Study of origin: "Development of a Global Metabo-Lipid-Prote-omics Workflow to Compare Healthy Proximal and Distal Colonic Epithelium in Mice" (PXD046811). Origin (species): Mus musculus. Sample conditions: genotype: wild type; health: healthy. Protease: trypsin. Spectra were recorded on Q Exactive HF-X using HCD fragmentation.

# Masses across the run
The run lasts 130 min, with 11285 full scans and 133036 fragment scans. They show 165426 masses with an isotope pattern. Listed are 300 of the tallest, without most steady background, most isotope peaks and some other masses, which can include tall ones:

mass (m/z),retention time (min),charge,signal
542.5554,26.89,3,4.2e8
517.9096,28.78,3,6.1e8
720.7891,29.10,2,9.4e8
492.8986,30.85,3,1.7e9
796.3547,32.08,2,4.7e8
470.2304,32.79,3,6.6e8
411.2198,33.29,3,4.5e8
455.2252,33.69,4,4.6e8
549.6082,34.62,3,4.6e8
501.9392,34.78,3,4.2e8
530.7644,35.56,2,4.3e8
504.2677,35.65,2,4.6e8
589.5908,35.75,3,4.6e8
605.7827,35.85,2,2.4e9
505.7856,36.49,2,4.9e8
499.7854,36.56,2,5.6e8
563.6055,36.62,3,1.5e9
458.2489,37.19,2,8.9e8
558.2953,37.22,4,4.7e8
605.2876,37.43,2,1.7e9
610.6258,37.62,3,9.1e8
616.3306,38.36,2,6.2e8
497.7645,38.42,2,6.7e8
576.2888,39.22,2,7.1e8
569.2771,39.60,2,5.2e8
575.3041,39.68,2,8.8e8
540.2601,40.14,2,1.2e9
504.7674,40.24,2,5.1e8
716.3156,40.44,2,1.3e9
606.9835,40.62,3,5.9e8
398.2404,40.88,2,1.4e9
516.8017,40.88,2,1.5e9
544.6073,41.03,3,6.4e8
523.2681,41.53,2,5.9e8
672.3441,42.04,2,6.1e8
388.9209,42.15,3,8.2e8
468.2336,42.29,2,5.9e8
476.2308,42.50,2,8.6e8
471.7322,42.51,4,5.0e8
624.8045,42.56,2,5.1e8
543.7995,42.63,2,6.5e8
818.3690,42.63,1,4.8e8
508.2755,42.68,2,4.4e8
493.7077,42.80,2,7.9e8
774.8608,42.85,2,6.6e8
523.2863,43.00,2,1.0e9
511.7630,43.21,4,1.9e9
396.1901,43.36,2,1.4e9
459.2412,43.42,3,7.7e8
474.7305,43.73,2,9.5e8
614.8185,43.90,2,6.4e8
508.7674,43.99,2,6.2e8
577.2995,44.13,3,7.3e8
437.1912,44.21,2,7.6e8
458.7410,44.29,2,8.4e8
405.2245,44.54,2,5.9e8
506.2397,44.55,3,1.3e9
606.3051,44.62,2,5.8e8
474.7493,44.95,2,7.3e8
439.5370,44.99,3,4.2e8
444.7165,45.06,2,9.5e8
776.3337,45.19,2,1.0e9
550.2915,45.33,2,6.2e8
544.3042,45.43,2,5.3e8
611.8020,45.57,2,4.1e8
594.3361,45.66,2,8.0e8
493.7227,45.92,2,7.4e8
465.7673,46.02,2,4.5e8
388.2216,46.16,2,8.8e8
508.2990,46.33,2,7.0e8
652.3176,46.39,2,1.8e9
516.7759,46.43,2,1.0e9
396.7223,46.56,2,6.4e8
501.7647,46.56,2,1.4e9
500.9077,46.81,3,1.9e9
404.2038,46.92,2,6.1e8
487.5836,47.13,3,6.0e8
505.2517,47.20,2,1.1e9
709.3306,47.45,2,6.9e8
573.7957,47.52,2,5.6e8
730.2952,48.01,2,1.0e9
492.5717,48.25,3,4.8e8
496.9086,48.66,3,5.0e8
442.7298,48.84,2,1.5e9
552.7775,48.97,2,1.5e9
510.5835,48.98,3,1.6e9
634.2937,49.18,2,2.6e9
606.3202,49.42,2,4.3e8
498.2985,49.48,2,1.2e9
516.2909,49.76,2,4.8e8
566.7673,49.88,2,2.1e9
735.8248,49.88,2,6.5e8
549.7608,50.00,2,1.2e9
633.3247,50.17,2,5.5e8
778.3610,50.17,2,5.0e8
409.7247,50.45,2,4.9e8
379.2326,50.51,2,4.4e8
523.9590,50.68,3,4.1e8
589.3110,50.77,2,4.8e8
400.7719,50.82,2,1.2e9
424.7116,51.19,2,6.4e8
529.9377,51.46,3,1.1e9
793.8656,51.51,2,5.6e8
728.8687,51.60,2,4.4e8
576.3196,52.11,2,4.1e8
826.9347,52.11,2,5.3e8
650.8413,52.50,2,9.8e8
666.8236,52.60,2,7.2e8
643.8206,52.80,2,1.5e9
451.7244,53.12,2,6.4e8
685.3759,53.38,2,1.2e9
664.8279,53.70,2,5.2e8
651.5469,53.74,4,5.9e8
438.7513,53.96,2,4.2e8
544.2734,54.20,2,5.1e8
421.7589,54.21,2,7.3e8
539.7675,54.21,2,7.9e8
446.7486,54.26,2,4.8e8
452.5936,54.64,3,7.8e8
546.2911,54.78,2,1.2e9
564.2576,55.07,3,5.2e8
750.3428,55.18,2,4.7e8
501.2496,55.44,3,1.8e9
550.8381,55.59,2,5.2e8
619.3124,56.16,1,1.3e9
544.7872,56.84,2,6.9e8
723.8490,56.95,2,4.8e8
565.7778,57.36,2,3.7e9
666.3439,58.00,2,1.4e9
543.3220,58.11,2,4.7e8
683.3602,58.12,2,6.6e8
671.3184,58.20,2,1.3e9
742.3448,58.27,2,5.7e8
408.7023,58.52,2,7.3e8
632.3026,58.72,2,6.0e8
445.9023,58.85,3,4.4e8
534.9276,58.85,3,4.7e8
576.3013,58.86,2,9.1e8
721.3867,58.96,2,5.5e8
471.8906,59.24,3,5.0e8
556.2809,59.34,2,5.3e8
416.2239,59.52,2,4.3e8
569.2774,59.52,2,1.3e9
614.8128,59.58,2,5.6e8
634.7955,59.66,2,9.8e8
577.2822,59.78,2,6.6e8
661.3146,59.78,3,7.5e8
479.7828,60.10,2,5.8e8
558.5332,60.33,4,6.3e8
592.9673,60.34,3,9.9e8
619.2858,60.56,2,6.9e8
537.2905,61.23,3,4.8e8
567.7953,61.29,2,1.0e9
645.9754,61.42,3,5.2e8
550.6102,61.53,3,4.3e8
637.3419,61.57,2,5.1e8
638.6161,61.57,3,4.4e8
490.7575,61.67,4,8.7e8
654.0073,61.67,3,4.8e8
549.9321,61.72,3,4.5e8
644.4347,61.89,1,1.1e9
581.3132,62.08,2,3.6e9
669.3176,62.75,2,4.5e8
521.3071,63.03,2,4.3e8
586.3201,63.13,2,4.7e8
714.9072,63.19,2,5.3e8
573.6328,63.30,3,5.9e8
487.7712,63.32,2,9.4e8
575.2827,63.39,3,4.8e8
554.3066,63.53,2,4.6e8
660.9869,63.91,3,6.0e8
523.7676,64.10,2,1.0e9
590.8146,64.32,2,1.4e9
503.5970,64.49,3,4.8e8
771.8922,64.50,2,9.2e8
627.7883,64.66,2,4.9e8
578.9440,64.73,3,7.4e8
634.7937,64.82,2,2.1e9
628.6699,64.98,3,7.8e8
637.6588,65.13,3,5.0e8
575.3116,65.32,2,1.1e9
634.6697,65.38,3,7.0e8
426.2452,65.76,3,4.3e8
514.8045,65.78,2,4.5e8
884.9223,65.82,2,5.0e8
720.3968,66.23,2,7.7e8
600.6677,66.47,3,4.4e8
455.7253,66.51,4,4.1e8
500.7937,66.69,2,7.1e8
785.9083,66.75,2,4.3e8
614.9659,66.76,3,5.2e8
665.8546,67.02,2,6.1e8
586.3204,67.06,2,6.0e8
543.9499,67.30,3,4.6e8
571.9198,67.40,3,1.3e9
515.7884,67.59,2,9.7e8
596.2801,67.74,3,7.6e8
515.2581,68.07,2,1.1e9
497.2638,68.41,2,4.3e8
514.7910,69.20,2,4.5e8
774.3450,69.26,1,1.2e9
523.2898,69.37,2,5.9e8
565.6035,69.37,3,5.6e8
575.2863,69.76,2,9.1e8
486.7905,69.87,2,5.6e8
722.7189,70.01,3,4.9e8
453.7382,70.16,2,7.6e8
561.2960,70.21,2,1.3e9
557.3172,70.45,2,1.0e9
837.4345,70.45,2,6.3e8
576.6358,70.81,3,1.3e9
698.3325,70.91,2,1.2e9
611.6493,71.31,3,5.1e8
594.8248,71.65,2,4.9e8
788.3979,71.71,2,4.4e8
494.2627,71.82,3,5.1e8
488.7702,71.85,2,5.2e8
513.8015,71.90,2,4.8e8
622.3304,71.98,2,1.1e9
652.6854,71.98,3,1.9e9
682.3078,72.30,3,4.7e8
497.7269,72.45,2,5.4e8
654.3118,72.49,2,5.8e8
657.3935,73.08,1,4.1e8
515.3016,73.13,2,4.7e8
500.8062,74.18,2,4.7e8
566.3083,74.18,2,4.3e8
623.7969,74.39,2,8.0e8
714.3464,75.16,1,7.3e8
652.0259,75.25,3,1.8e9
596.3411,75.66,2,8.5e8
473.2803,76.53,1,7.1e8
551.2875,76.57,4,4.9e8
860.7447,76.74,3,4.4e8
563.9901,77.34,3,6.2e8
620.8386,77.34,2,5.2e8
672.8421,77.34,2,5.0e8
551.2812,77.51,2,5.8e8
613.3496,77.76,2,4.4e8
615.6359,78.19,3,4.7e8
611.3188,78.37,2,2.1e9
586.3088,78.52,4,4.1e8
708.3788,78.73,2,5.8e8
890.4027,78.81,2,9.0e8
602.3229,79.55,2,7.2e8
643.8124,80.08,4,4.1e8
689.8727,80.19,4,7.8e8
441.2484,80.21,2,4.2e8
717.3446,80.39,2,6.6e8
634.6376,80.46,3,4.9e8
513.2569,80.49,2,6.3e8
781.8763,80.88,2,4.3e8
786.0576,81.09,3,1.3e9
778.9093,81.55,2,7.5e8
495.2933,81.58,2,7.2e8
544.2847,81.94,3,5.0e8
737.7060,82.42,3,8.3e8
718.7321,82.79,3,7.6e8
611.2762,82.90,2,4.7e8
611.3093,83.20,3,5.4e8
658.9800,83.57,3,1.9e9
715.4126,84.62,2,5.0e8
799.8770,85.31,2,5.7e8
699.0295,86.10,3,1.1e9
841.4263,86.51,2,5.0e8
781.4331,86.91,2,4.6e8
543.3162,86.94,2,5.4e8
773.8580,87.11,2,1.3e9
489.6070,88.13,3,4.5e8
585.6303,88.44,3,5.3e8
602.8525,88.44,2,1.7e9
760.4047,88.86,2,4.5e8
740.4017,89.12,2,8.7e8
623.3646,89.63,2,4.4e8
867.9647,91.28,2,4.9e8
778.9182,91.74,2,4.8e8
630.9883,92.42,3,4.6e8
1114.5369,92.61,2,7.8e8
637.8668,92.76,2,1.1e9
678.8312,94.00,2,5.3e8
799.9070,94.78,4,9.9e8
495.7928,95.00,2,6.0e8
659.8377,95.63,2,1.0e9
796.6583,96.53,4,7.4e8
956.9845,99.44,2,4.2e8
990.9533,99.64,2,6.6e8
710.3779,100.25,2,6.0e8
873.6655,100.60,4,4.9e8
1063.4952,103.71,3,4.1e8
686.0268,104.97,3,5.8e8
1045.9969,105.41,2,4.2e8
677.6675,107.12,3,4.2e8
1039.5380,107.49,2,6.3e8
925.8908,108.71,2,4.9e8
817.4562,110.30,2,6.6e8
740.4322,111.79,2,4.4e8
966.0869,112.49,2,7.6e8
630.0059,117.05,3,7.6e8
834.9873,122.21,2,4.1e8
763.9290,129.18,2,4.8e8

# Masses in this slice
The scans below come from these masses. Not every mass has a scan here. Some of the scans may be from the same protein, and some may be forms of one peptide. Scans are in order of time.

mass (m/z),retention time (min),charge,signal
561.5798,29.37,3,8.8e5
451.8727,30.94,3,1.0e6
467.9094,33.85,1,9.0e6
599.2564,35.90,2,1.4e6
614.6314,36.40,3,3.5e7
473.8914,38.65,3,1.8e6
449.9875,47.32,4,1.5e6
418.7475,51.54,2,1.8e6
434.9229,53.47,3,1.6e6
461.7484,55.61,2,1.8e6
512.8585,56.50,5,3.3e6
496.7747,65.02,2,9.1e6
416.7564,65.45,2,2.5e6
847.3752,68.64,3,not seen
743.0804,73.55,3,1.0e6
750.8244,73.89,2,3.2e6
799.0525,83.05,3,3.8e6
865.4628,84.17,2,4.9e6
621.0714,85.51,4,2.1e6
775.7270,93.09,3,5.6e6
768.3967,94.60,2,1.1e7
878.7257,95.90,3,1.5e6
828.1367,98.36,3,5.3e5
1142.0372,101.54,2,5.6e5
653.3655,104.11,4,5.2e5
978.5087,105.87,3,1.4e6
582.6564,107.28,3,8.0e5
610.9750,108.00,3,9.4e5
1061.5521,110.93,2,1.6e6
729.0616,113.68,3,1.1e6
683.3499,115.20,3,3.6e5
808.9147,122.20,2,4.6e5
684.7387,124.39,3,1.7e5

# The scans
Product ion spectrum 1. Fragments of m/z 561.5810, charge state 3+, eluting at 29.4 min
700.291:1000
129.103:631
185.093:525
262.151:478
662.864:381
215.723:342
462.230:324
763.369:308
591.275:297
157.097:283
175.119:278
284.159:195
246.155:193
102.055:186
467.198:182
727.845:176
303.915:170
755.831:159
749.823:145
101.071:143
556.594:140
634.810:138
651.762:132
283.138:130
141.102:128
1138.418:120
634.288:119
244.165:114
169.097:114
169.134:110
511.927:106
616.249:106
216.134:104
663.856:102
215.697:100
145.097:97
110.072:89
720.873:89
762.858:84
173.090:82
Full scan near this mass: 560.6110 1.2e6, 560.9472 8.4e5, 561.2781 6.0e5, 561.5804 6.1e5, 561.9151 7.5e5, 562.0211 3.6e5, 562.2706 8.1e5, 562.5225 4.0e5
Annotation: 175.119 is y1+ | 262.151 is y2+ | 634.288 is y5+ | 616.249 is y10++ | 651.762 is y11++ | 700.291 is y12++ | 467.198 is y12+++ | 749.823 is y13++ | 185.093 is b2+ | 284.159 is b3+ | 157.097 is a2+ | 101.071 is imm. Q | 102.055 is imm. E | 110.072 is imm. H
Candidate sequences: {"SPVPAEDESHEQDSR": 0.99}

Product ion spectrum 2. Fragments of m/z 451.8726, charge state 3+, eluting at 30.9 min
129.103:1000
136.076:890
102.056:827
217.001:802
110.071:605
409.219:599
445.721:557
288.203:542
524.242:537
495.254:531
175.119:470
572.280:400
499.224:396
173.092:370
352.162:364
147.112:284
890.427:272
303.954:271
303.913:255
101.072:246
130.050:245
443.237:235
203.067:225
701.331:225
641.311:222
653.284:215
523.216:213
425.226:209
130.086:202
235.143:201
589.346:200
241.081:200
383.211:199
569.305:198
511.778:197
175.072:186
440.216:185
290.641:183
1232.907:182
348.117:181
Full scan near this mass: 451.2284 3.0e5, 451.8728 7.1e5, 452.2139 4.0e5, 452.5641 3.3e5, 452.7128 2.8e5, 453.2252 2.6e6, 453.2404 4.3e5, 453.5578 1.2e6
Annotation: 175.119 is y1+ | 409.219 is y3+ | 524.242 is y4+ | 653.284 is y5+ | 443.237 is b4+ | 572.280 is b5+ | 701.331 is b6+ | 425.226 is b4-H2O+ | 101.072 is imm. Q | 102.056 is imm. E
Candidate sequences: {"RQGTEEEDSFR": 0.99}

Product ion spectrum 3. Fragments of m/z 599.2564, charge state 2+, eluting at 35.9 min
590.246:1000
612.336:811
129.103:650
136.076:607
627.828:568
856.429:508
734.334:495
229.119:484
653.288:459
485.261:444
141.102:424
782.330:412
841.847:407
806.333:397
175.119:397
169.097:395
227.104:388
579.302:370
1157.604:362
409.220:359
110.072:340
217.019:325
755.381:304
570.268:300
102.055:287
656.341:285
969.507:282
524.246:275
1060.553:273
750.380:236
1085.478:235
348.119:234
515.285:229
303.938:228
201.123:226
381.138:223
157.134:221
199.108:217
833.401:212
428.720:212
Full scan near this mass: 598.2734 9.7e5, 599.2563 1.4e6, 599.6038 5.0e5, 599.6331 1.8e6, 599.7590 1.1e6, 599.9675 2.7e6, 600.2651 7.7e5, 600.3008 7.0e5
Relative to scan 2, the neutral mass is about 156.10 Da lighter. Shared peaks include that scan's y1+, y3+, y4+ and y5+.
Annotation: 175.119 is y1+ | 409.220 is y3+ | 524.246 is y4+ | 653.288 is y5+ | 782.330 is y6+ | 590.246 is precursor-H2O++ | 102.055 is imm. E
Candidate sequences: {"QGTEEEDSFR": 0.99}

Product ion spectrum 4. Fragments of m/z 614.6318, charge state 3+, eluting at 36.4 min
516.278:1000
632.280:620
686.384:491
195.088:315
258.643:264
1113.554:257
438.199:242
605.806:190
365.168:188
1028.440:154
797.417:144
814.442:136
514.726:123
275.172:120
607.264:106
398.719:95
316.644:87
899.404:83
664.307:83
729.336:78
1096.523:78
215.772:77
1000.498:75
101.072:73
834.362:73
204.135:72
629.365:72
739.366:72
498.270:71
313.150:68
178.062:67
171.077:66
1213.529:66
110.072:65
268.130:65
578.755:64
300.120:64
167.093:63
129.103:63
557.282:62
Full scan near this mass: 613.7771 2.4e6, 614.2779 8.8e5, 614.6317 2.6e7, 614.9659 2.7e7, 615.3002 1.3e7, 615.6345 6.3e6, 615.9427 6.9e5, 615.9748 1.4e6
Annotation: 438.199 is y8++ | 398.719 is b8++ | 605.806 is b13++ | 129.103 is y1-H2O+ | 1028.440 is y11-H2O+ | 514.726 is y11-H2O++ | 578.755 is y12-H2O++ | 268.130 is b3-NH3+ | 101.072 is imm. Q
Candidate sequences: {"LNGPAKSQGGGNEADPMAK": 0.60}

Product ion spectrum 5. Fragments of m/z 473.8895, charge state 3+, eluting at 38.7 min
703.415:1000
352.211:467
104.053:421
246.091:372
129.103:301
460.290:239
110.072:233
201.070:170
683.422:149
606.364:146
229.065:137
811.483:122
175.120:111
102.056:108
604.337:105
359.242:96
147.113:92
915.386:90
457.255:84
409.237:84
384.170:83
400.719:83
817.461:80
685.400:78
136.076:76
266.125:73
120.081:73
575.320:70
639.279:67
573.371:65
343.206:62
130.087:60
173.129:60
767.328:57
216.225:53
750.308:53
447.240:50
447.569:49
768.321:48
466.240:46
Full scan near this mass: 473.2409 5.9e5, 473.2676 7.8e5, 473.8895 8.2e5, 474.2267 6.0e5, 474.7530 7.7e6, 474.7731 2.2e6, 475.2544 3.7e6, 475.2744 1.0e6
Annotation: 147.113 is y1+ | 639.279 is y6+ | 768.321 is y7+ | 915.386 is y8+ | 129.103 is y1-H2O+ | 130.087 is y1-NH3+ | 750.308 is y7-H2O+ | 102.056 is imm. E | 120.081 is imm. F | 136.076 is imm. Y
Candidate sequences: {"VNYKFESGTC(cam)SK": 0.90}

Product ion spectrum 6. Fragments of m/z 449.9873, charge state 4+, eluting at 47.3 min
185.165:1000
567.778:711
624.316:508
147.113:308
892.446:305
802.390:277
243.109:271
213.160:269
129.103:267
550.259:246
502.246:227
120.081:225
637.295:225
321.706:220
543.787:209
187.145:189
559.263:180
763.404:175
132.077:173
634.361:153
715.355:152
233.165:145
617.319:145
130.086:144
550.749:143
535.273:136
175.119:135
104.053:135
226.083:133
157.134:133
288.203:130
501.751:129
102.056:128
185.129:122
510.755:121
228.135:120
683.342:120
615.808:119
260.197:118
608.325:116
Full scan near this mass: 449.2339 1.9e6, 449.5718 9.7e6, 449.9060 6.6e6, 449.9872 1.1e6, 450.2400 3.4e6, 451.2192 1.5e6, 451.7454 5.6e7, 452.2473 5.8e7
Annotation: no assignments
Candidate sequences: no confident match

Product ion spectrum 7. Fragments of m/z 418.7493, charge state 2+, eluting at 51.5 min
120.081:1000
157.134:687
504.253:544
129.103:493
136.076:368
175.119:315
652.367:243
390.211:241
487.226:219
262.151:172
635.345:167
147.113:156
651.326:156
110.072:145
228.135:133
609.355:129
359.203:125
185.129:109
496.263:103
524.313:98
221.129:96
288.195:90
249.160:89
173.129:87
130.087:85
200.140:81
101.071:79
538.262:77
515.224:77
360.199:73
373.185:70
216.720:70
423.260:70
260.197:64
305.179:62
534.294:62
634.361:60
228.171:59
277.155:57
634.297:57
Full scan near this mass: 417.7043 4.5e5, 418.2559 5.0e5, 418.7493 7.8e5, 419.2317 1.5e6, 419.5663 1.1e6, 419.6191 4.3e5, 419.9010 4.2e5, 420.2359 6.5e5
Annotation: 147.113 is y1+ | 260.197 is y2+ | 423.260 is y3+ | 524.313 is y4+ | 652.367 is y5+ | 185.129 is b2+ | 129.103 is y1-H2O+ | 130.087 is y1-NH3+ | 634.361 is y5-H2O+ | 635.345 is y5-NH3+ | 157.134 is a2+ | 101.071 is imm. Q | 136.076 is imm. Y
Candidate sequences: {"AIQTYLK": 0.99}

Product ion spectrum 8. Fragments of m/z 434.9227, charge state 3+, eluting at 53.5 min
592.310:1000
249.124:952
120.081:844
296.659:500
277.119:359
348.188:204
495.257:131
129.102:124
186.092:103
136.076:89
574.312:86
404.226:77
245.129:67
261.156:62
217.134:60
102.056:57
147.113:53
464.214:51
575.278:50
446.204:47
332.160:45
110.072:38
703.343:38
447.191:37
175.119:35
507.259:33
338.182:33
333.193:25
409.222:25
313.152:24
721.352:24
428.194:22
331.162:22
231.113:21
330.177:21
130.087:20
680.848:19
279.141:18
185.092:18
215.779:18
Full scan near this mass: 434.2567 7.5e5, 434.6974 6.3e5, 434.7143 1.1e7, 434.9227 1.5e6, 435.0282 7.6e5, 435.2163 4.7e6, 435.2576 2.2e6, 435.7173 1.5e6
Annotation: 175.119 is y1+ | 333.193 is y3+ | 404.226 is y4+ | 245.129 is y2-NH3+ | 136.076 is imm. Y
Candidate sequences: {"YQKPVLGLAASR": 0.65, "TQQLEIKLSNK as its M+1 isotope": 0.05}
Different peptides fit this precursor.
Probably mixed in: FEPFSNK, 2+, precursor 434.71. Ions: 147.113 is y1+ | 261.156 is y2+ | 277.119 is b2+ | 348.188 is y3+ | 495.257 is y4+ | 592.310 is y5+ | 721.352 is y6+

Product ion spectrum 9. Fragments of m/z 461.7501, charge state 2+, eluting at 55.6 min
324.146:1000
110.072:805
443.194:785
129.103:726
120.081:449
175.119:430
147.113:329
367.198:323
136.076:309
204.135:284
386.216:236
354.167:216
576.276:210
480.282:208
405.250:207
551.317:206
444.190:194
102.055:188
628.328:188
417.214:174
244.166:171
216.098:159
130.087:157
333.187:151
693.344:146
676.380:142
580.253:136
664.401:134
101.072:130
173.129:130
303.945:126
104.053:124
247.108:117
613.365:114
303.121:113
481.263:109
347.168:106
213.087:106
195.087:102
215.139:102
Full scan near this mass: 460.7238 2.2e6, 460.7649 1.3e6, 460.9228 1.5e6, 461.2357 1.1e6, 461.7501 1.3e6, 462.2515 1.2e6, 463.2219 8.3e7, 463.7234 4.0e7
Annotation: 147.113 is y1+ | 204.135 is y2+ | 367.198 is y3+ | 480.282 is y4+ | 551.317 is y5+ | 664.401 is y6+ | 129.103 is y1-H2O+ | 130.087 is y1-NH3+ | 354.167 is b3-H2O+ | 102.055 is a1+ | 136.076 is imm. Y
Candidate sequences: {"EELALYGK": 0.99}

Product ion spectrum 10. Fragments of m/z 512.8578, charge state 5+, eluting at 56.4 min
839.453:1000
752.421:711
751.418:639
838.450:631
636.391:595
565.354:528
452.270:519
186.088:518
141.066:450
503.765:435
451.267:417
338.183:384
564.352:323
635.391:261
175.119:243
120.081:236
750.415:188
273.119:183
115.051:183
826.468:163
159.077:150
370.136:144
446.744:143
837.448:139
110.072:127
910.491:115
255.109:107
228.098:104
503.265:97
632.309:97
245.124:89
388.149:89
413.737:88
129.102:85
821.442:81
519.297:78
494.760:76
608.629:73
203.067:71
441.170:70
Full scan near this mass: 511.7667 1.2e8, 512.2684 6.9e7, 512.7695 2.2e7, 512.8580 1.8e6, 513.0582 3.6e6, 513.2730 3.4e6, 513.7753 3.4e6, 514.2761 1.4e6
Annotation: 519.297 is y4+ | 608.629 is b17+++ | 632.309 is b18+++ | 129.102 is y1-H2O+ | 110.072 is imm. H | 120.081 is imm. F
Candidate sequences: {"THGVHMVLNHQGRPSGDAFIQMK": 0.60}

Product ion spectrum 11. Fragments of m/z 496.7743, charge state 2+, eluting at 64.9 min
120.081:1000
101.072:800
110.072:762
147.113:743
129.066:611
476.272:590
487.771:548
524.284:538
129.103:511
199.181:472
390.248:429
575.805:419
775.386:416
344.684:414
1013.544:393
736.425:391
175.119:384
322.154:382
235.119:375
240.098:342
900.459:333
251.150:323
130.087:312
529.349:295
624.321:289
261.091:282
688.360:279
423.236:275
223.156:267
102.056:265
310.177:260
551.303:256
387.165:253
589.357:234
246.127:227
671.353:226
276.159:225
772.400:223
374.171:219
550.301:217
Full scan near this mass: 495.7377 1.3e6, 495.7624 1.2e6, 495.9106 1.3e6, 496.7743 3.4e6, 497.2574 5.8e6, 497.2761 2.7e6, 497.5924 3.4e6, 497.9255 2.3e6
Annotation: 147.113 is y1+ | 276.159 is y2+ | 476.272 is y4+ | 589.357 is y5+ | 736.425 is y6+ | 129.103 is y1-H2O+ | 130.087 is y1-NH3+ | 240.098 is b2-NH3+ | 387.165 is b3-NH3+ | 101.072 is a1+ | 487.771 is precursor-H2O++ | 102.056 is imm. E | 120.081 is imm. F
Candidate sequences: {"QQFLSLEK": 0.99}

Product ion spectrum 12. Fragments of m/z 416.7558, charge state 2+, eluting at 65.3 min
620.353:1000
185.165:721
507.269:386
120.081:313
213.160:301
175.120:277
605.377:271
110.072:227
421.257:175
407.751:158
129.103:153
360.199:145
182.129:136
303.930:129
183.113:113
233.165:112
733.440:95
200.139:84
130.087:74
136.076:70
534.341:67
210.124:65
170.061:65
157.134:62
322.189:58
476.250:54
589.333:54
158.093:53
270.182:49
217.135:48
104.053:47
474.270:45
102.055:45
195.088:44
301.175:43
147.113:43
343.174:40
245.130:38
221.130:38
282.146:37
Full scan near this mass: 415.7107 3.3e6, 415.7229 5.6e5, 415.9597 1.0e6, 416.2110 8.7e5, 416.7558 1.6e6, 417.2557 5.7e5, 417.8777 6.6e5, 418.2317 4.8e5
Annotation: 175.120 is y1+ | 360.199 is y3+ | 507.269 is y4+ | 620.353 is y5+ | 733.440 is y6+ | 213.160 is b2+ | 158.093 is y1-NH3+ | 343.174 is y3-NH3+ | 185.165 is a2+ | 407.751 is precursor-H2O++ | 120.081 is imm. F
Candidate sequences: {"VILFGQR": 0.99}

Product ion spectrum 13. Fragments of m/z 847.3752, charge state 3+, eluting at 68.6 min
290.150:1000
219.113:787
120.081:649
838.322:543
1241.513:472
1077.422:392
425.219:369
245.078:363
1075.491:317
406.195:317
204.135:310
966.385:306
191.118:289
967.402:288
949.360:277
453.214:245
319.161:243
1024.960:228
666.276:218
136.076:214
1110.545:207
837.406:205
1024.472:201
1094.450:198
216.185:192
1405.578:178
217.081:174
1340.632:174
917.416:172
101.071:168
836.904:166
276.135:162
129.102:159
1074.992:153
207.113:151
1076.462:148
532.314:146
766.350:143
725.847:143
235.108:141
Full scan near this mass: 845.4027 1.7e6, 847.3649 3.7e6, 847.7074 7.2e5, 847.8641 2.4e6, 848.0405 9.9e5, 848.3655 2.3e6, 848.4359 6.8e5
Annotation: 836.904 is y15++ | 1024.472 is y18++ | 1074.992 is y19++ | 245.078 is b2+ | 129.102 is y1-H2O+ | 217.081 is a2+ | 120.081 is imm. F | 136.076 is imm. Y | 837.406 is y15++ iso1 | 1075.491 is y19++ iso1
Candidate sequences: {"DEFTNTC(cam)PADREIEHAYSDAAK": 0.60}

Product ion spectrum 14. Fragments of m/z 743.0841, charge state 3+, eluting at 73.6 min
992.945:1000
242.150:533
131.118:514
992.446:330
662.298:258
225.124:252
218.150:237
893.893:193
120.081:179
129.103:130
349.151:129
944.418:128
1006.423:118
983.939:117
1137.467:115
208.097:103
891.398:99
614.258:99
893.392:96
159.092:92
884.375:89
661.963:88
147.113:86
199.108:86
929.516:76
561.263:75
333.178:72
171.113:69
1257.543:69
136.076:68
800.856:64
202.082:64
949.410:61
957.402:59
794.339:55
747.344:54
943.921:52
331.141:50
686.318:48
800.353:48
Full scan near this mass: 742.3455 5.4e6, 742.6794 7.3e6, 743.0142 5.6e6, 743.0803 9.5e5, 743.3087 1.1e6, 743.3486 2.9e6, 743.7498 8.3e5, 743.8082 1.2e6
Annotation: 147.113 is y1+ | 929.516 is y9+ | 129.103 is y1-H2O+ | 136.076 is imm. Y
Candidate sequences: {"KVNRIPLDAYQPYLGPGTPK": 0.60, "MLKKESPELLELIEDLQAK": 0.10}
Different peptides fit this precursor.
Probably mixed in: LQPTWNDLGDKYNSMEDAK, 3+, precursor 742.35. Ions: 218.150 is y2+ | 242.150 is b2+ | 333.178 is y3+ | 794.339 is y7+ | 957.402 is y8+ | 1257.543 is y11+

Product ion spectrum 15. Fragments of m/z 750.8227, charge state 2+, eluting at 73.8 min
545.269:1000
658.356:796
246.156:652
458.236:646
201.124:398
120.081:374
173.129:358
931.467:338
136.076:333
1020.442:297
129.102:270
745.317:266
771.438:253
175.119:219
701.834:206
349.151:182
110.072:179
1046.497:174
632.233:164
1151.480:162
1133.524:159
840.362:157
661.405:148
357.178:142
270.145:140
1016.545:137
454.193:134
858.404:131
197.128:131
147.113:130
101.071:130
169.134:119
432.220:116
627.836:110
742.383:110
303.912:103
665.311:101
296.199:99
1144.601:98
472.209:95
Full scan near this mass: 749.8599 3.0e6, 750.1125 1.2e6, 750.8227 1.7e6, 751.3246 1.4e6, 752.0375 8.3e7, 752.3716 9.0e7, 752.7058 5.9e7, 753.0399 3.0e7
Annotation: 175.119 is y1+ | 246.156 is y2+ | 458.236 is y4+ | 545.269 is y5+ | 658.356 is y6+ | 771.438 is y7+ | 931.467 is y8+ | 1046.497 is y9+ | 1133.524 is y10+ | 201.124 is b2+ | 270.145 is b3-H3PO4+ | 357.178 is b4-H3PO4+ | 472.209 is b5-H3PO4+ | 632.233 is b6-H3PO4+ | 745.317 is b7-H3PO4+ | 858.404 is b8-H3PO4+ | 173.129 is a2+ | 701.834 is precursor-H3PO4++
Candidate sequences: {"SLS(ph)SDC(cam)ILSPDAR": 0.90, "S(ph)LSSDC(cam)ILSPDAR": 0.05}
The peaks do not settle the modification site.

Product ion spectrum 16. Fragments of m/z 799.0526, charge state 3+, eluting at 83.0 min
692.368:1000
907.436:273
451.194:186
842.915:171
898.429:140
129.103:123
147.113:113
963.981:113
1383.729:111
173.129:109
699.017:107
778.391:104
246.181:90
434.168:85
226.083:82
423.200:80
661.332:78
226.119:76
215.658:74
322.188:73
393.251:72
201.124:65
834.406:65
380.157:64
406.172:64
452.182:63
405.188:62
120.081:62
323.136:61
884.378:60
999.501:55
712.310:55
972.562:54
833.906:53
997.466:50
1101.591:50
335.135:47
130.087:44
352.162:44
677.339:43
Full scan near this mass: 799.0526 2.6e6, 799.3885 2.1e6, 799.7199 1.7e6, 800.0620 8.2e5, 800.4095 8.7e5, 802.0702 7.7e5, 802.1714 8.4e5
Annotation: 147.113 is y1+ | 246.181 is y2+ | 393.251 is y3+ | 972.562 is y8+ | 1101.591 is y9+ | 1383.729 is y12+ | 692.368 is y12++ | 778.391 is y14++ | 842.915 is y15++ | 907.436 is y16++ | 963.981 is y17++ | 999.501 is y18++ | 699.017 is y19+++ | 129.103 is y1-H2O+ | 130.087 is y1-NH3+ | 833.906 is y15-H2O++ | 834.406 is y15-NH3++ | 898.429 is y16-H2O++ | 226.083 is b2-H2O+ | 380.157 is b4-H2O+ | 451.194 is b5-H2O+ | 452.182 is b5-NH3+ | 226.119 is internal GPA | 120.081 is imm. F
Candidate sequences: {"ENGPALEEGDPGQEHDITLFVK": 0.99}

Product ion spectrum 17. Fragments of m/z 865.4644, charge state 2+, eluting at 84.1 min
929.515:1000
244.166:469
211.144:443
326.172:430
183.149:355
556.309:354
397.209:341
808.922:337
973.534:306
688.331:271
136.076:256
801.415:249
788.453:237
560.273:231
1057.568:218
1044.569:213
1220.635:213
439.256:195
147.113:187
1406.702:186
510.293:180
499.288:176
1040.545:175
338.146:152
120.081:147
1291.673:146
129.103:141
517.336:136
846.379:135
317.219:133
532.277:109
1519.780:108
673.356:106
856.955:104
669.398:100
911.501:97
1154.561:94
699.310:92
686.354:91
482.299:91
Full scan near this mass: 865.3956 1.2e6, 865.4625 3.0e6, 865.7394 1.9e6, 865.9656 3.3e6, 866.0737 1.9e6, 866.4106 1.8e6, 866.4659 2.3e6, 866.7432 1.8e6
Annotation: 147.113 is y1+ | 244.166 is y2+ | 499.288 is y5+ | 556.309 is y6+ | 669.398 is y7+ | 929.515 is y9+ | 1057.568 is y10+ | 1220.635 is y11+ | 1291.673 is y12+ | 1406.702 is y13+ | 1519.780 is y14+ | 808.922 is y15++ | 211.144 is b2+ | 439.256 is b4+ | 510.293 is b5+ | 673.356 is b6+ | 801.415 is b7+ | 129.103 is y1-H2O+ | 911.501 is y9-H2O+ | 1040.545 is y10-NH3+ | 183.149 is a2+ | 482.299 is a5+ | 856.955 is precursor-NH3++ | 326.172 is internal PLD | 397.209 is internal PLDA | 560.273 is internal PLDAY | 688.331 is internal PLDAYQ | 136.076 is imm. Y
Candidate sequences: {"IPLDAYQPYLGPGTPK": 0.99}
Probably mixed in: AHEPTYFTVDC(cam)TEAGQGDVSIGIK, 3+, precursor 865.74. Ions: 317.219 is y3+ | 338.146 is b3+ | 517.336 is y5+ | 699.310 is b6+ | 788.453 is y8+ | 846.379 is b7+ | 973.534 is y10+ | 1044.569 is y11+

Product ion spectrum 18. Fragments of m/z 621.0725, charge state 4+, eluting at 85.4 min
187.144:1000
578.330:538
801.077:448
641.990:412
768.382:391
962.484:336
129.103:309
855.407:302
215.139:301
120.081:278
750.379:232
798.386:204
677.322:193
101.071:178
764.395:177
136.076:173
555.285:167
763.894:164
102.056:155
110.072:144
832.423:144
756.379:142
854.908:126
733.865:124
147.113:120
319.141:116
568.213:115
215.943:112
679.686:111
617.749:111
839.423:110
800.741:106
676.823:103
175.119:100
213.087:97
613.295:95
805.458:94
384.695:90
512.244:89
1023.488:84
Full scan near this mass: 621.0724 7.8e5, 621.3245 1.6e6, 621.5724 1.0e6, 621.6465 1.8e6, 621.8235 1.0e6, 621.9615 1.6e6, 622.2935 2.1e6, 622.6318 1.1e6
Annotation: 175.119 is y1+ | 763.894 is y12++ | 832.423 is y13++ | 555.285 is y13+++ | 962.484 is y15++ | 641.990 is y15+++ | 679.686 is y16+++ | 756.379 is y18+++ | 215.139 is b2+ | 187.144 is a2+ | 101.071 is imm. Q | 102.056 is imm. E | 110.072 is imm. H | 136.076 is imm. Y | 764.395 is y12++ iso1
Candidate sequences: {"TLETLPYHYQLMPEYASLRR": 0.90}

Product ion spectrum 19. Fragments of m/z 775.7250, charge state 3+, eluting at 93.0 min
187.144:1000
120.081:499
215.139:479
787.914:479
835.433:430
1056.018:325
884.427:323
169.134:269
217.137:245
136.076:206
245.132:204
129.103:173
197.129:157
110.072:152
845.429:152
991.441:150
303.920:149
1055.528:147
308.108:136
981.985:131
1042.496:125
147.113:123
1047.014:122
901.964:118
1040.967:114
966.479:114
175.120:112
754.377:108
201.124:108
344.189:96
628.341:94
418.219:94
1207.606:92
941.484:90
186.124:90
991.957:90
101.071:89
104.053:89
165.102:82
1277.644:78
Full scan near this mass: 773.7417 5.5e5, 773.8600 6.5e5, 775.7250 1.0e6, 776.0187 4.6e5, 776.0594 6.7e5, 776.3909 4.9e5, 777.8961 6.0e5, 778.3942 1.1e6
Relative to scan 18, the neutral mass is about 156.11 Da lighter. The peaks in common include scan 18's b2+ and y1+. Moved by the same mass, divided by the ion's charge: scan 18's y13++ to 754.377 (y12++ here), y15++ to 884.427 (y14++ here).
Annotation: 175.120 is y1+ | 835.433 is y7+ | 418.219 is y7++ | 966.479 is y8+ | 1207.606 is y10+ | 754.377 is y12++ | 884.427 is y14++ | 1056.018 is y17++ | 215.139 is b2+ | 1047.014 is y17-H2O++ | 197.129 is b2-H2O+ | 187.144 is a2+ | 201.124 is internal SL | 217.137 is internal LM-CO | 245.132 is internal LM | 101.071 is imm. Q | 104.053 is imm. M | 110.072 is imm. H | 136.076 is imm. Y
Candidate sequences: {"TLETLPYHYQLMPEYASLR": 0.90}

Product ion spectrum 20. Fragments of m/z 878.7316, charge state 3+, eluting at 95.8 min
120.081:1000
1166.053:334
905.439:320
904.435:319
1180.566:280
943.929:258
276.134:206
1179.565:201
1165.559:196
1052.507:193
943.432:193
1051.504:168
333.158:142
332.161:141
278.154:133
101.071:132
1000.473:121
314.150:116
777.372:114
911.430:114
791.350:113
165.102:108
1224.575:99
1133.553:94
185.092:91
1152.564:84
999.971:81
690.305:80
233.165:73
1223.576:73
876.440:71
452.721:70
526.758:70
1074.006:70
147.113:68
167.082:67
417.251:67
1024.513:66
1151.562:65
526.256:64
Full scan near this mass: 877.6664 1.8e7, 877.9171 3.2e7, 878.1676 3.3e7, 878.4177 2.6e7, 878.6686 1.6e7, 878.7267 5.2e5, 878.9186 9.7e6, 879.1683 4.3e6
Annotation: 333.158 is b3+ | 101.071 is imm. Q | 120.081 is imm. F
Candidate sequences: {"NAFFPEVFSPVPAEDESHEQDSR": 0.60}

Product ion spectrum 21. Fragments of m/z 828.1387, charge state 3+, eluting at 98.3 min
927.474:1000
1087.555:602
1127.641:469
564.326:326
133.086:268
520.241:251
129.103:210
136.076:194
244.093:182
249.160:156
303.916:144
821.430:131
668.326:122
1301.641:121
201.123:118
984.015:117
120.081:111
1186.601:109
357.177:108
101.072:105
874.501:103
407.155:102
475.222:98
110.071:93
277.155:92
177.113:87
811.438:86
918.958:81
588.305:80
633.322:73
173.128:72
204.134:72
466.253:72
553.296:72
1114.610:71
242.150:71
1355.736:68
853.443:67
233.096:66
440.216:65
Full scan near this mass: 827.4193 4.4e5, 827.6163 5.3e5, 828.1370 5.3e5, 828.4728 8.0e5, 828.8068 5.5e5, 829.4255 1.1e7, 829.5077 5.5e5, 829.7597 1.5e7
Annotation: 204.134 is y2+ | 874.501 is y9+ | 1127.641 is y12+ | 564.326 is y12++ | 233.096 is b2+ | 475.222 is b4+ | 588.305 is b5+ | 1114.610 is b10+ | 1355.736 is b12+ | 129.103 is y1-H2O+ | 101.072 is imm. Q
Candidate sequences: {"MTLELKPLSTLQPGVNSGTVVLGK": 0.90}

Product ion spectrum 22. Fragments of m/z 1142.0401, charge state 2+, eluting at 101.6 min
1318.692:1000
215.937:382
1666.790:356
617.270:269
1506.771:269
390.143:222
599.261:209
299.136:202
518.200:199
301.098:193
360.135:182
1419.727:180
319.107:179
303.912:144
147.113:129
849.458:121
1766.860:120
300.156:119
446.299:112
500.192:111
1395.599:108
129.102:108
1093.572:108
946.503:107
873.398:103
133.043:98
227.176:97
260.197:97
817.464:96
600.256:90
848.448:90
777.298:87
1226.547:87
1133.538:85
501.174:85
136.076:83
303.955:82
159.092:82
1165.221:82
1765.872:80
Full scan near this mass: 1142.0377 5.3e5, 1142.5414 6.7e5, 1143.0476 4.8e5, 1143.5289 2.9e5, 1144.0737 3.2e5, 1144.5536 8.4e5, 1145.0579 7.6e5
Annotation: 147.113 is y1+ | 260.197 is y2+ | 446.299 is y4+ | 817.464 is y7+ | 946.503 is y8+ | 1093.572 is y9+ | 1318.692 is y11+ | 1419.727 is y12+ | 1506.771 is y13+ | 1666.790 is y14+ | 1765.872 is y15+ | 319.107 is b3+ | 390.143 is b4+ | 518.200 is b5+ | 617.270 is b6+ | 777.298 is b7+ | 129.102 is y1-H2O+ | 301.098 is b3-H2O+ | 500.192 is b5-H2O+ | 501.174 is b5-NH3+ | 599.261 is b6-H2O+ | 600.256 is b6-NH3+ | 1133.538 is precursor-NH3++ | 360.135 is internal C(cam)AQ | 133.043 is imm. C(cam)
Candidate sequences: {"GTC(cam)AQVC(cam)STPQFEELESVLK": 0.99}

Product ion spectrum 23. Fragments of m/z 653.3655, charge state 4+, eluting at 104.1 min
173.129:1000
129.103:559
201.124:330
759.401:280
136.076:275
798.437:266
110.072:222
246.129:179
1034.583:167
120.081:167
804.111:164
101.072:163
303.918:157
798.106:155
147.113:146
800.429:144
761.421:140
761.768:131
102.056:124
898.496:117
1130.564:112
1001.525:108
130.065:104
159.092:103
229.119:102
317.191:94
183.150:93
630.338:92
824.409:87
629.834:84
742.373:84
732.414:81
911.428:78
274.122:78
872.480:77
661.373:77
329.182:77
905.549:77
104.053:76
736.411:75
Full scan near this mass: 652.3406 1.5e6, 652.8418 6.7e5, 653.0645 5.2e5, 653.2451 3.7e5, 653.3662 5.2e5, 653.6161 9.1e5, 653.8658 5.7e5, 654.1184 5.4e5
Annotation: 147.113 is y1+ | 759.401 is y7+ | 872.480 is y8+ | 1001.525 is y9+ | 1130.564 is y10+ | 629.834 is y11++ | 800.429 is y14++ | 761.421 is y20+++ | 804.111 is y21+++ | 201.124 is b2+ | 329.182 is b3+ | 898.496 is b8+ | 129.103 is y1-H2O+ | 742.373 is y7-NH3+ | 732.414 is b13-NH3++ | 173.129 is a2+ | 229.119 is internal EV | 101.072 is imm. Q | 102.056 is imm. E | 630.338 is y11++ iso1
Candidate sequences: {"TVQALKQEIEVLKEEIGNAQLEK": 0.90}

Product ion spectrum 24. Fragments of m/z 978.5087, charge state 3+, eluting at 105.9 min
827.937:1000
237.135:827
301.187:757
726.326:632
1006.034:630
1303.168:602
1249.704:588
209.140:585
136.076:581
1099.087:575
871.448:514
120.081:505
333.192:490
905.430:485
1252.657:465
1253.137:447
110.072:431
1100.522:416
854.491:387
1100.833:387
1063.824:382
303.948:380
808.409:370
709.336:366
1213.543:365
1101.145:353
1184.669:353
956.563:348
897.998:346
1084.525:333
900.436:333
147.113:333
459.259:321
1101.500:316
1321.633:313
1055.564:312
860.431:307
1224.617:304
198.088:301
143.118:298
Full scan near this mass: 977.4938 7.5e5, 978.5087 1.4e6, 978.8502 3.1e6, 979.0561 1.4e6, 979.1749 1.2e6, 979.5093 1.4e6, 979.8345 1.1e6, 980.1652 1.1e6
Annotation: 147.113 is y1+ | 333.192 is y2+ | 1249.704 is y11+ | 897.998 is y16++ | 1006.034 is y18++ | 1055.564 is y19++ | 1099.087 is y20++ | 1303.168 is y24++ | 198.088 is b3-H2O+ | 905.430 is b10-H2O+ | 459.259 is internal PLFT | 110.072 is imm. H | 120.081 is imm. F | 136.076 is imm. Y
Candidate sequences: {"ASGITGSYSVSESPLFTPVHLNSGLVWK": 0.90}

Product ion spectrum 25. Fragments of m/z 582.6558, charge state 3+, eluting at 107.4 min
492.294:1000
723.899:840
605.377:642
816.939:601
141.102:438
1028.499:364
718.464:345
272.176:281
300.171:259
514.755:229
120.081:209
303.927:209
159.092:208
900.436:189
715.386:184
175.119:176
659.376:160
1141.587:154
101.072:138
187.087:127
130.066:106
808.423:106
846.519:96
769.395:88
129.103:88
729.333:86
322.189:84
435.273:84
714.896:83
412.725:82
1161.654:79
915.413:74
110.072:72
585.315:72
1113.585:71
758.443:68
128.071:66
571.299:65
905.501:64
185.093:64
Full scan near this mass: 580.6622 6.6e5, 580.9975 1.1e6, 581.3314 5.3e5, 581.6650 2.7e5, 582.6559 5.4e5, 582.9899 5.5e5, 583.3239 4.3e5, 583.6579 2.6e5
Annotation: 175.119 is y1+ | 322.189 is y2+ | 435.273 is y3+ | 492.294 is y4+ | 605.377 is y5+ | 718.464 is y6+ | 846.519 is y7+ | 1161.654 is y10+ | 659.376 is y11++ | 723.899 is y12++ | 816.939 is y13++ | 300.171 is b2+ | 585.315 is b4+ | 769.395 is b6+ | 900.436 is b7+ | 1028.499 is b8+ | 514.755 is b8++ | 1141.587 is b9+ | 571.299 is b9++ | 714.896 is y12-H2O++ | 715.386 is y12-NH3++ | 808.423 is y13-NH3++ | 272.176 is a2+ | 1113.585 is a9+ | 185.093 is internal PS | 101.072 is imm. Q | 120.081 is imm. F | 159.092 is imm. W
Candidate sequences: {"LWERPSMQLLGLFR": 0.99}

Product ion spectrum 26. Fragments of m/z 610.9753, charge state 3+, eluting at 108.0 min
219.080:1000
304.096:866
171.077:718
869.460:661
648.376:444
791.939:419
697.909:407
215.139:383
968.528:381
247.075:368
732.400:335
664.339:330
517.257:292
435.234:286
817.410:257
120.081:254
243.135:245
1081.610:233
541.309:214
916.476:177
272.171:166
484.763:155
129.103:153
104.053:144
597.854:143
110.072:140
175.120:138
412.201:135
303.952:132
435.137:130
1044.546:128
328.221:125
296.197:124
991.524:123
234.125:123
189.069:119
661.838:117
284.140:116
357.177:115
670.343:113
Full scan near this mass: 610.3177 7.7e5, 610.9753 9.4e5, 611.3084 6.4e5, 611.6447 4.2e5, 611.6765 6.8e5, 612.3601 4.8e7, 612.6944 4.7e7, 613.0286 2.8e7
Annotation: 175.120 is y1+ | 272.171 is y2+ | 670.343 is y5+ | 817.410 is y6+ | 916.476 is y7+ | 1044.546 is y8+ | 664.339 is y10++ | 243.135 is b2+ | 357.177 is b3+ | 215.139 is a2+ | 412.201 is internal PWQ | 110.072 is imm. H | 120.081 is imm. F
Candidate sequences: {"IENFPWQVFFNHPR": 0.99}
Probably mixed in: DMGMVTILVHNTASALR, 3+, precursor 610.32. Ions: 247.075 is b2+ | 304.096 is b3+ | 435.137 is b4+ | 732.400 is y7+ | 869.460 is y8+ | 968.528 is y9+ | 1081.610 is y10+

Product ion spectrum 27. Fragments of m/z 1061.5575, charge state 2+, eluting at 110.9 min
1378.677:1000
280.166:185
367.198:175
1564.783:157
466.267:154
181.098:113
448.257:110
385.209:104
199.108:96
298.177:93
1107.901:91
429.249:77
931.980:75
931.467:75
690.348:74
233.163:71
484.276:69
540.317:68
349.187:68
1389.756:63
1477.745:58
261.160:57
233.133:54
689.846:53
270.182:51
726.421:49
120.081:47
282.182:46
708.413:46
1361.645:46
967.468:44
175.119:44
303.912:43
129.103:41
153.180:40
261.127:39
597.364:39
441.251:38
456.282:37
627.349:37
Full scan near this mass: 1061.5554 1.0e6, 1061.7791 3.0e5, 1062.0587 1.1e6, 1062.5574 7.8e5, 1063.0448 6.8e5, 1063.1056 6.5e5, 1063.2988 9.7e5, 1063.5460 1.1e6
Annotation: 175.119 is y1+ | 690.348 is y5+ | 967.468 is y7+ | 1378.677 is y11+ | 689.846 is y11++ | 1477.745 is y12+ | 1564.783 is y13+ | 931.467 is y16++ | 261.160 is b2+ | 1361.645 is y11-NH3+ | 441.251 is b4-H2O+ | 540.317 is b5-H2O+ | 627.349 is b6-H2O+ | 726.421 is b7-H2O+ | 233.163 is a2+ | 181.098 is internal PT-H2O | 199.108 is internal PT | 280.166 is internal PTV-H2O | 298.177 is internal PTV | 385.209 is internal PTVS | 484.276 is internal PTVSV | 120.081 is imm. F
Candidate sequences: {"LFPTVSVPSNLNYSEWLR": 0.90}

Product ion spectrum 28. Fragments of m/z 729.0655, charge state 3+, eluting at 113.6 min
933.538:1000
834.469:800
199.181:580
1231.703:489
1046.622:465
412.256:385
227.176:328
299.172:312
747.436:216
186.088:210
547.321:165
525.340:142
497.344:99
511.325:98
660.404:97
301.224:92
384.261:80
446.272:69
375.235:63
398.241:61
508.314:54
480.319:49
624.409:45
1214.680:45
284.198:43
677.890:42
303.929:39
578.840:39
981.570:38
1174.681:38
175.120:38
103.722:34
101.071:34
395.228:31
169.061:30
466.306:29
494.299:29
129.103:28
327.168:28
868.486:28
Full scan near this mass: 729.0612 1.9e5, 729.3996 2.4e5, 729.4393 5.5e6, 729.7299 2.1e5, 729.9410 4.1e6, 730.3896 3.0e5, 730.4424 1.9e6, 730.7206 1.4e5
Annotation: 868.486 is y8+ | 981.570 is y9+ | 129.103 is y1-H2O+
Candidate sequences: {"ASGALINEYWVLTAAHVLEK": 0.60}
Probably mixed in: LIGQIVSSITASLR, 2+, precursor 729.44. Ions: 175.120 is y1+ | 227.176 is b2+ | 284.198 is b3+ | 375.235 is y3+ | 412.256 is b4+ | 446.272 is y4+ | 525.340 is b5+ | 547.321 is y5+ | 624.409 is b6+ | 660.404 is y6+ | 747.436 is y7+ | 834.469 is y8+ | 933.538 is y9+ | 1046.622 is y10+ | 1174.681 is y11+ | 1231.703 is y12+

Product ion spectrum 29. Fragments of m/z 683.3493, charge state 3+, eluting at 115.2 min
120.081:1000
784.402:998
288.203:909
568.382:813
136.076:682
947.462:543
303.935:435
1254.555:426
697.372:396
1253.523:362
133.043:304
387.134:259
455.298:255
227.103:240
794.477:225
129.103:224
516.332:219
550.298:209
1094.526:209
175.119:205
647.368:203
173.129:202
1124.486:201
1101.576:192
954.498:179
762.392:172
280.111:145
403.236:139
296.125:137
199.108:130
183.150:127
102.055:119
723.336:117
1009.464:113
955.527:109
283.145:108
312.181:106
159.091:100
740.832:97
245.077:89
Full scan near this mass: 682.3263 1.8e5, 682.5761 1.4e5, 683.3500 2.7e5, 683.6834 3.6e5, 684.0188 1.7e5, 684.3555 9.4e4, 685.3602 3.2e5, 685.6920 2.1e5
Annotation: 175.119 is y1+ | 288.203 is y2+ | 550.298 is y4+ | 697.372 is y5+ | 784.402 is y6+ | 947.462 is y7+ | 1094.526 is y8+ | 1254.555 is y9+ | 740.832 is y11++ | 455.298 is b4+ | 568.382 is b5+ | 794.477 is b7+ | 1101.576 is b9+ | 199.108 is internal PE-CO | 227.103 is internal PE | 387.134 is internal PEC(cam) | 102.055 is imm. E | 120.081 is imm. F | 133.043 is imm. C(cam) | 136.076 is imm. Y
Candidate sequences: {"KNVLLPEC(cam)FYSFFDLR": 0.99}

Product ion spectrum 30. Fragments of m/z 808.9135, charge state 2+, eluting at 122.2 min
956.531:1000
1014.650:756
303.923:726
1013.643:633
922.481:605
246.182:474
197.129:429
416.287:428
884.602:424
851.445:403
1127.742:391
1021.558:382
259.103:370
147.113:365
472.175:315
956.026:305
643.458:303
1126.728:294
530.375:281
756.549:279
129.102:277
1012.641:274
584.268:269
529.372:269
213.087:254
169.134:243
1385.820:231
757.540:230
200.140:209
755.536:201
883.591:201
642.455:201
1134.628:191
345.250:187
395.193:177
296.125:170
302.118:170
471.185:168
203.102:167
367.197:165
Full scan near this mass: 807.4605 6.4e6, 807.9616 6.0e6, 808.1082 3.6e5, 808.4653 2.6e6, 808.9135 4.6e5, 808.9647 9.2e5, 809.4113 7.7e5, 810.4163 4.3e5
Annotation: 851.445 is y7+ | 922.481 is y8+ | 1021.558 is y9+ | 1134.628 is y10+ | 302.118 is b3-H2O+
Candidate sequences: {"MSTYLVAFIVGEMR": 0.90}

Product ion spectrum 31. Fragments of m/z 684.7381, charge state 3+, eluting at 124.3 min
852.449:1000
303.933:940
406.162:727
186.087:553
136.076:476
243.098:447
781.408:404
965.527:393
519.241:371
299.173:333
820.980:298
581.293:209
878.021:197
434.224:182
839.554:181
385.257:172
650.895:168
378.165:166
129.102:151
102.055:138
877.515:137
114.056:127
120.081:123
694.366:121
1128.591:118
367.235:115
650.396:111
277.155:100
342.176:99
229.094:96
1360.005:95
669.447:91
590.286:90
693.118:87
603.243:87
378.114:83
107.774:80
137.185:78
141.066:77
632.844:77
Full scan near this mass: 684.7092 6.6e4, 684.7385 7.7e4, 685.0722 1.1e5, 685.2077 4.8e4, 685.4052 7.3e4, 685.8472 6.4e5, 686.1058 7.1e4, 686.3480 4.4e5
Annotation: 385.257 is y3+ | 669.447 is y6+ | 839.554 is y8+ | 650.396 is y12++ | 820.980 is y15++ | 877.515 is y16++ | 186.087 is b2+ | 299.173 is b3+ | 342.176 is internal INN | 102.055 is imm. E | 120.081 is imm. F | 650.895 is y12++ iso1 | 878.021 is y16++ iso1
Candidate sequences: {"ANLINNIFELAGLGKVPLR": 0.90}

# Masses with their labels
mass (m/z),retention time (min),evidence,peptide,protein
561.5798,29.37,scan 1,SPVPAEDESHEQDSR,Misp
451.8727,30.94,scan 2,RQGTEEEDSFR,Parp3
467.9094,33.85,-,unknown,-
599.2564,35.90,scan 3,QGTEEEDSFR,Parp3
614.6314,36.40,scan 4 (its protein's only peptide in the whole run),LNGPAKSQGGGNEADPMAK (uncertain),"Spats2l, if the peptide is right (rests on one peptide)"
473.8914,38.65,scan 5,VNYKFESGTC(cam)SK,a variant or close relative of Esrp1
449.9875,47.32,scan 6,unknown,-
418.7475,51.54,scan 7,AIQTYLK,Parp3
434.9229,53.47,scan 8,YQKPVLGLAASR (uncertain),"Tep1, if the peptide is right"
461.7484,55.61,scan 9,EELALYGK,Tep1
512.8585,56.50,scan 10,THGVHMVLNHQGRPSGDAFIQMK (uncertain),"Esrp1, if the peptide is right"
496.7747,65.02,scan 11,QQFLSLEK,Misp
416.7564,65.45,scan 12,VILFGQR,Tep1
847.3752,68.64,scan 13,DEFTNTC(cam)PADREIEHAYSDAAK (uncertain),"Clic6, if the peptide is right"
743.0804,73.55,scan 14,KVNRIPLDAYQPYLGPGTPK (uncertain),"Misp, if the peptide is right"
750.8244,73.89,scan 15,SLS(ph)SDC(cam)ILSPDAR (site uncertain),Misp
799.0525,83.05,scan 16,ENGPALEEGDPGQEHDITLFVK,Clic6
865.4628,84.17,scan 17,IPLDAYQPYLGPGTPK,Misp
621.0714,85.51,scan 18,TLETLPYHYQLMPEYASLRR,Plvap
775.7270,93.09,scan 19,TLETLPYHYQLMPEYASLR,Plvap
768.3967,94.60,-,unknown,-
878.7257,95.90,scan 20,NAFFPEVFSPVPAEDESHEQDSR (uncertain),"Misp, if the peptide is right"
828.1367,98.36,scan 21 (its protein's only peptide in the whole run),MTLELKPLSTLQPGVNSGTVVLGK,Ttc5 (rests on one peptide)
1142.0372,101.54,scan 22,GTC(cam)AQVC(cam)STPQFEELESVLK,Ktn1
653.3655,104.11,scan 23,TVQALKQEIEVLKEEIGNAQLEK,Ktn1
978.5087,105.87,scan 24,ASGITGSYSVSESPLFTPVHLNSGLVWK,Misp
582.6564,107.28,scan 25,LWERPSMQLLGLFR,Tep1
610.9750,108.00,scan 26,IENFPWQVFFNHPR,C1s1
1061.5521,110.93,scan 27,LFPTVSVPSNLNYSEWLR,Ktn1
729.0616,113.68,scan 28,ASGALINEYWVLTAAHVLEK (uncertain),"C1s1, if the peptide is right"
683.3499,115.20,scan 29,KNVLLPEC(cam)FYSFFDLR,Esrp1
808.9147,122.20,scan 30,MSTYLVAFIVGEMR,Lnpep
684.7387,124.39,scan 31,ANLINNIFELAGLGKVPLR,Lnpep

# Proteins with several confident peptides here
- Scans 1, 11, 15, 17 and 24: 5 peptides of Mitotic interactor and substrate of PLK1 (Misp, Q9D279). These scans cover residues 168-175, 362-374, 388-403, 541-555 and 560-587 of its 648 residues. Scans 14 and 20 may belong here too.
- Scans 2, 3 and 7: 3 peptides of Protein mono-ADP-ribosyltransferase PARP3 (Parp3, Q3ULW8). These scans cover residues 18-28 and 338-344 of its 533 residues.
- Scans 5 and 29: 2 peptides of Epithelial splicing regulatory protein 1 (Esrp1, Q3US41) or of its close relatives. Scan 10 may belong here too.
- Scans 9, 12 and 25: 3 peptides of Telomerase protein component 1 (Tep1, P97499). These scans cover residues 791-797, 1341-1348 and 2581-2594 of its 2629 residues. Scan 8 may belong here too.
- Scans 18 and 19: 2 peptides of Plasmalemma vesicle-associated protein (Plvap, Q91VC4). These scans cover residues 248-267 of its 438 residues.
- Scans 22, 23 and 27: 3 peptides of Kinectin (Ktn1, Q61595). These scans cover residues 833-855, 897-916 and 1055-1072 of its 1327 residues.
- Scans 30 and 31: 2 peptides of Leucyl-cystinyl aminopeptidase (Lnpep, Q8C129). These scans cover residues 354-367 and 729-747 of its 1025 residues.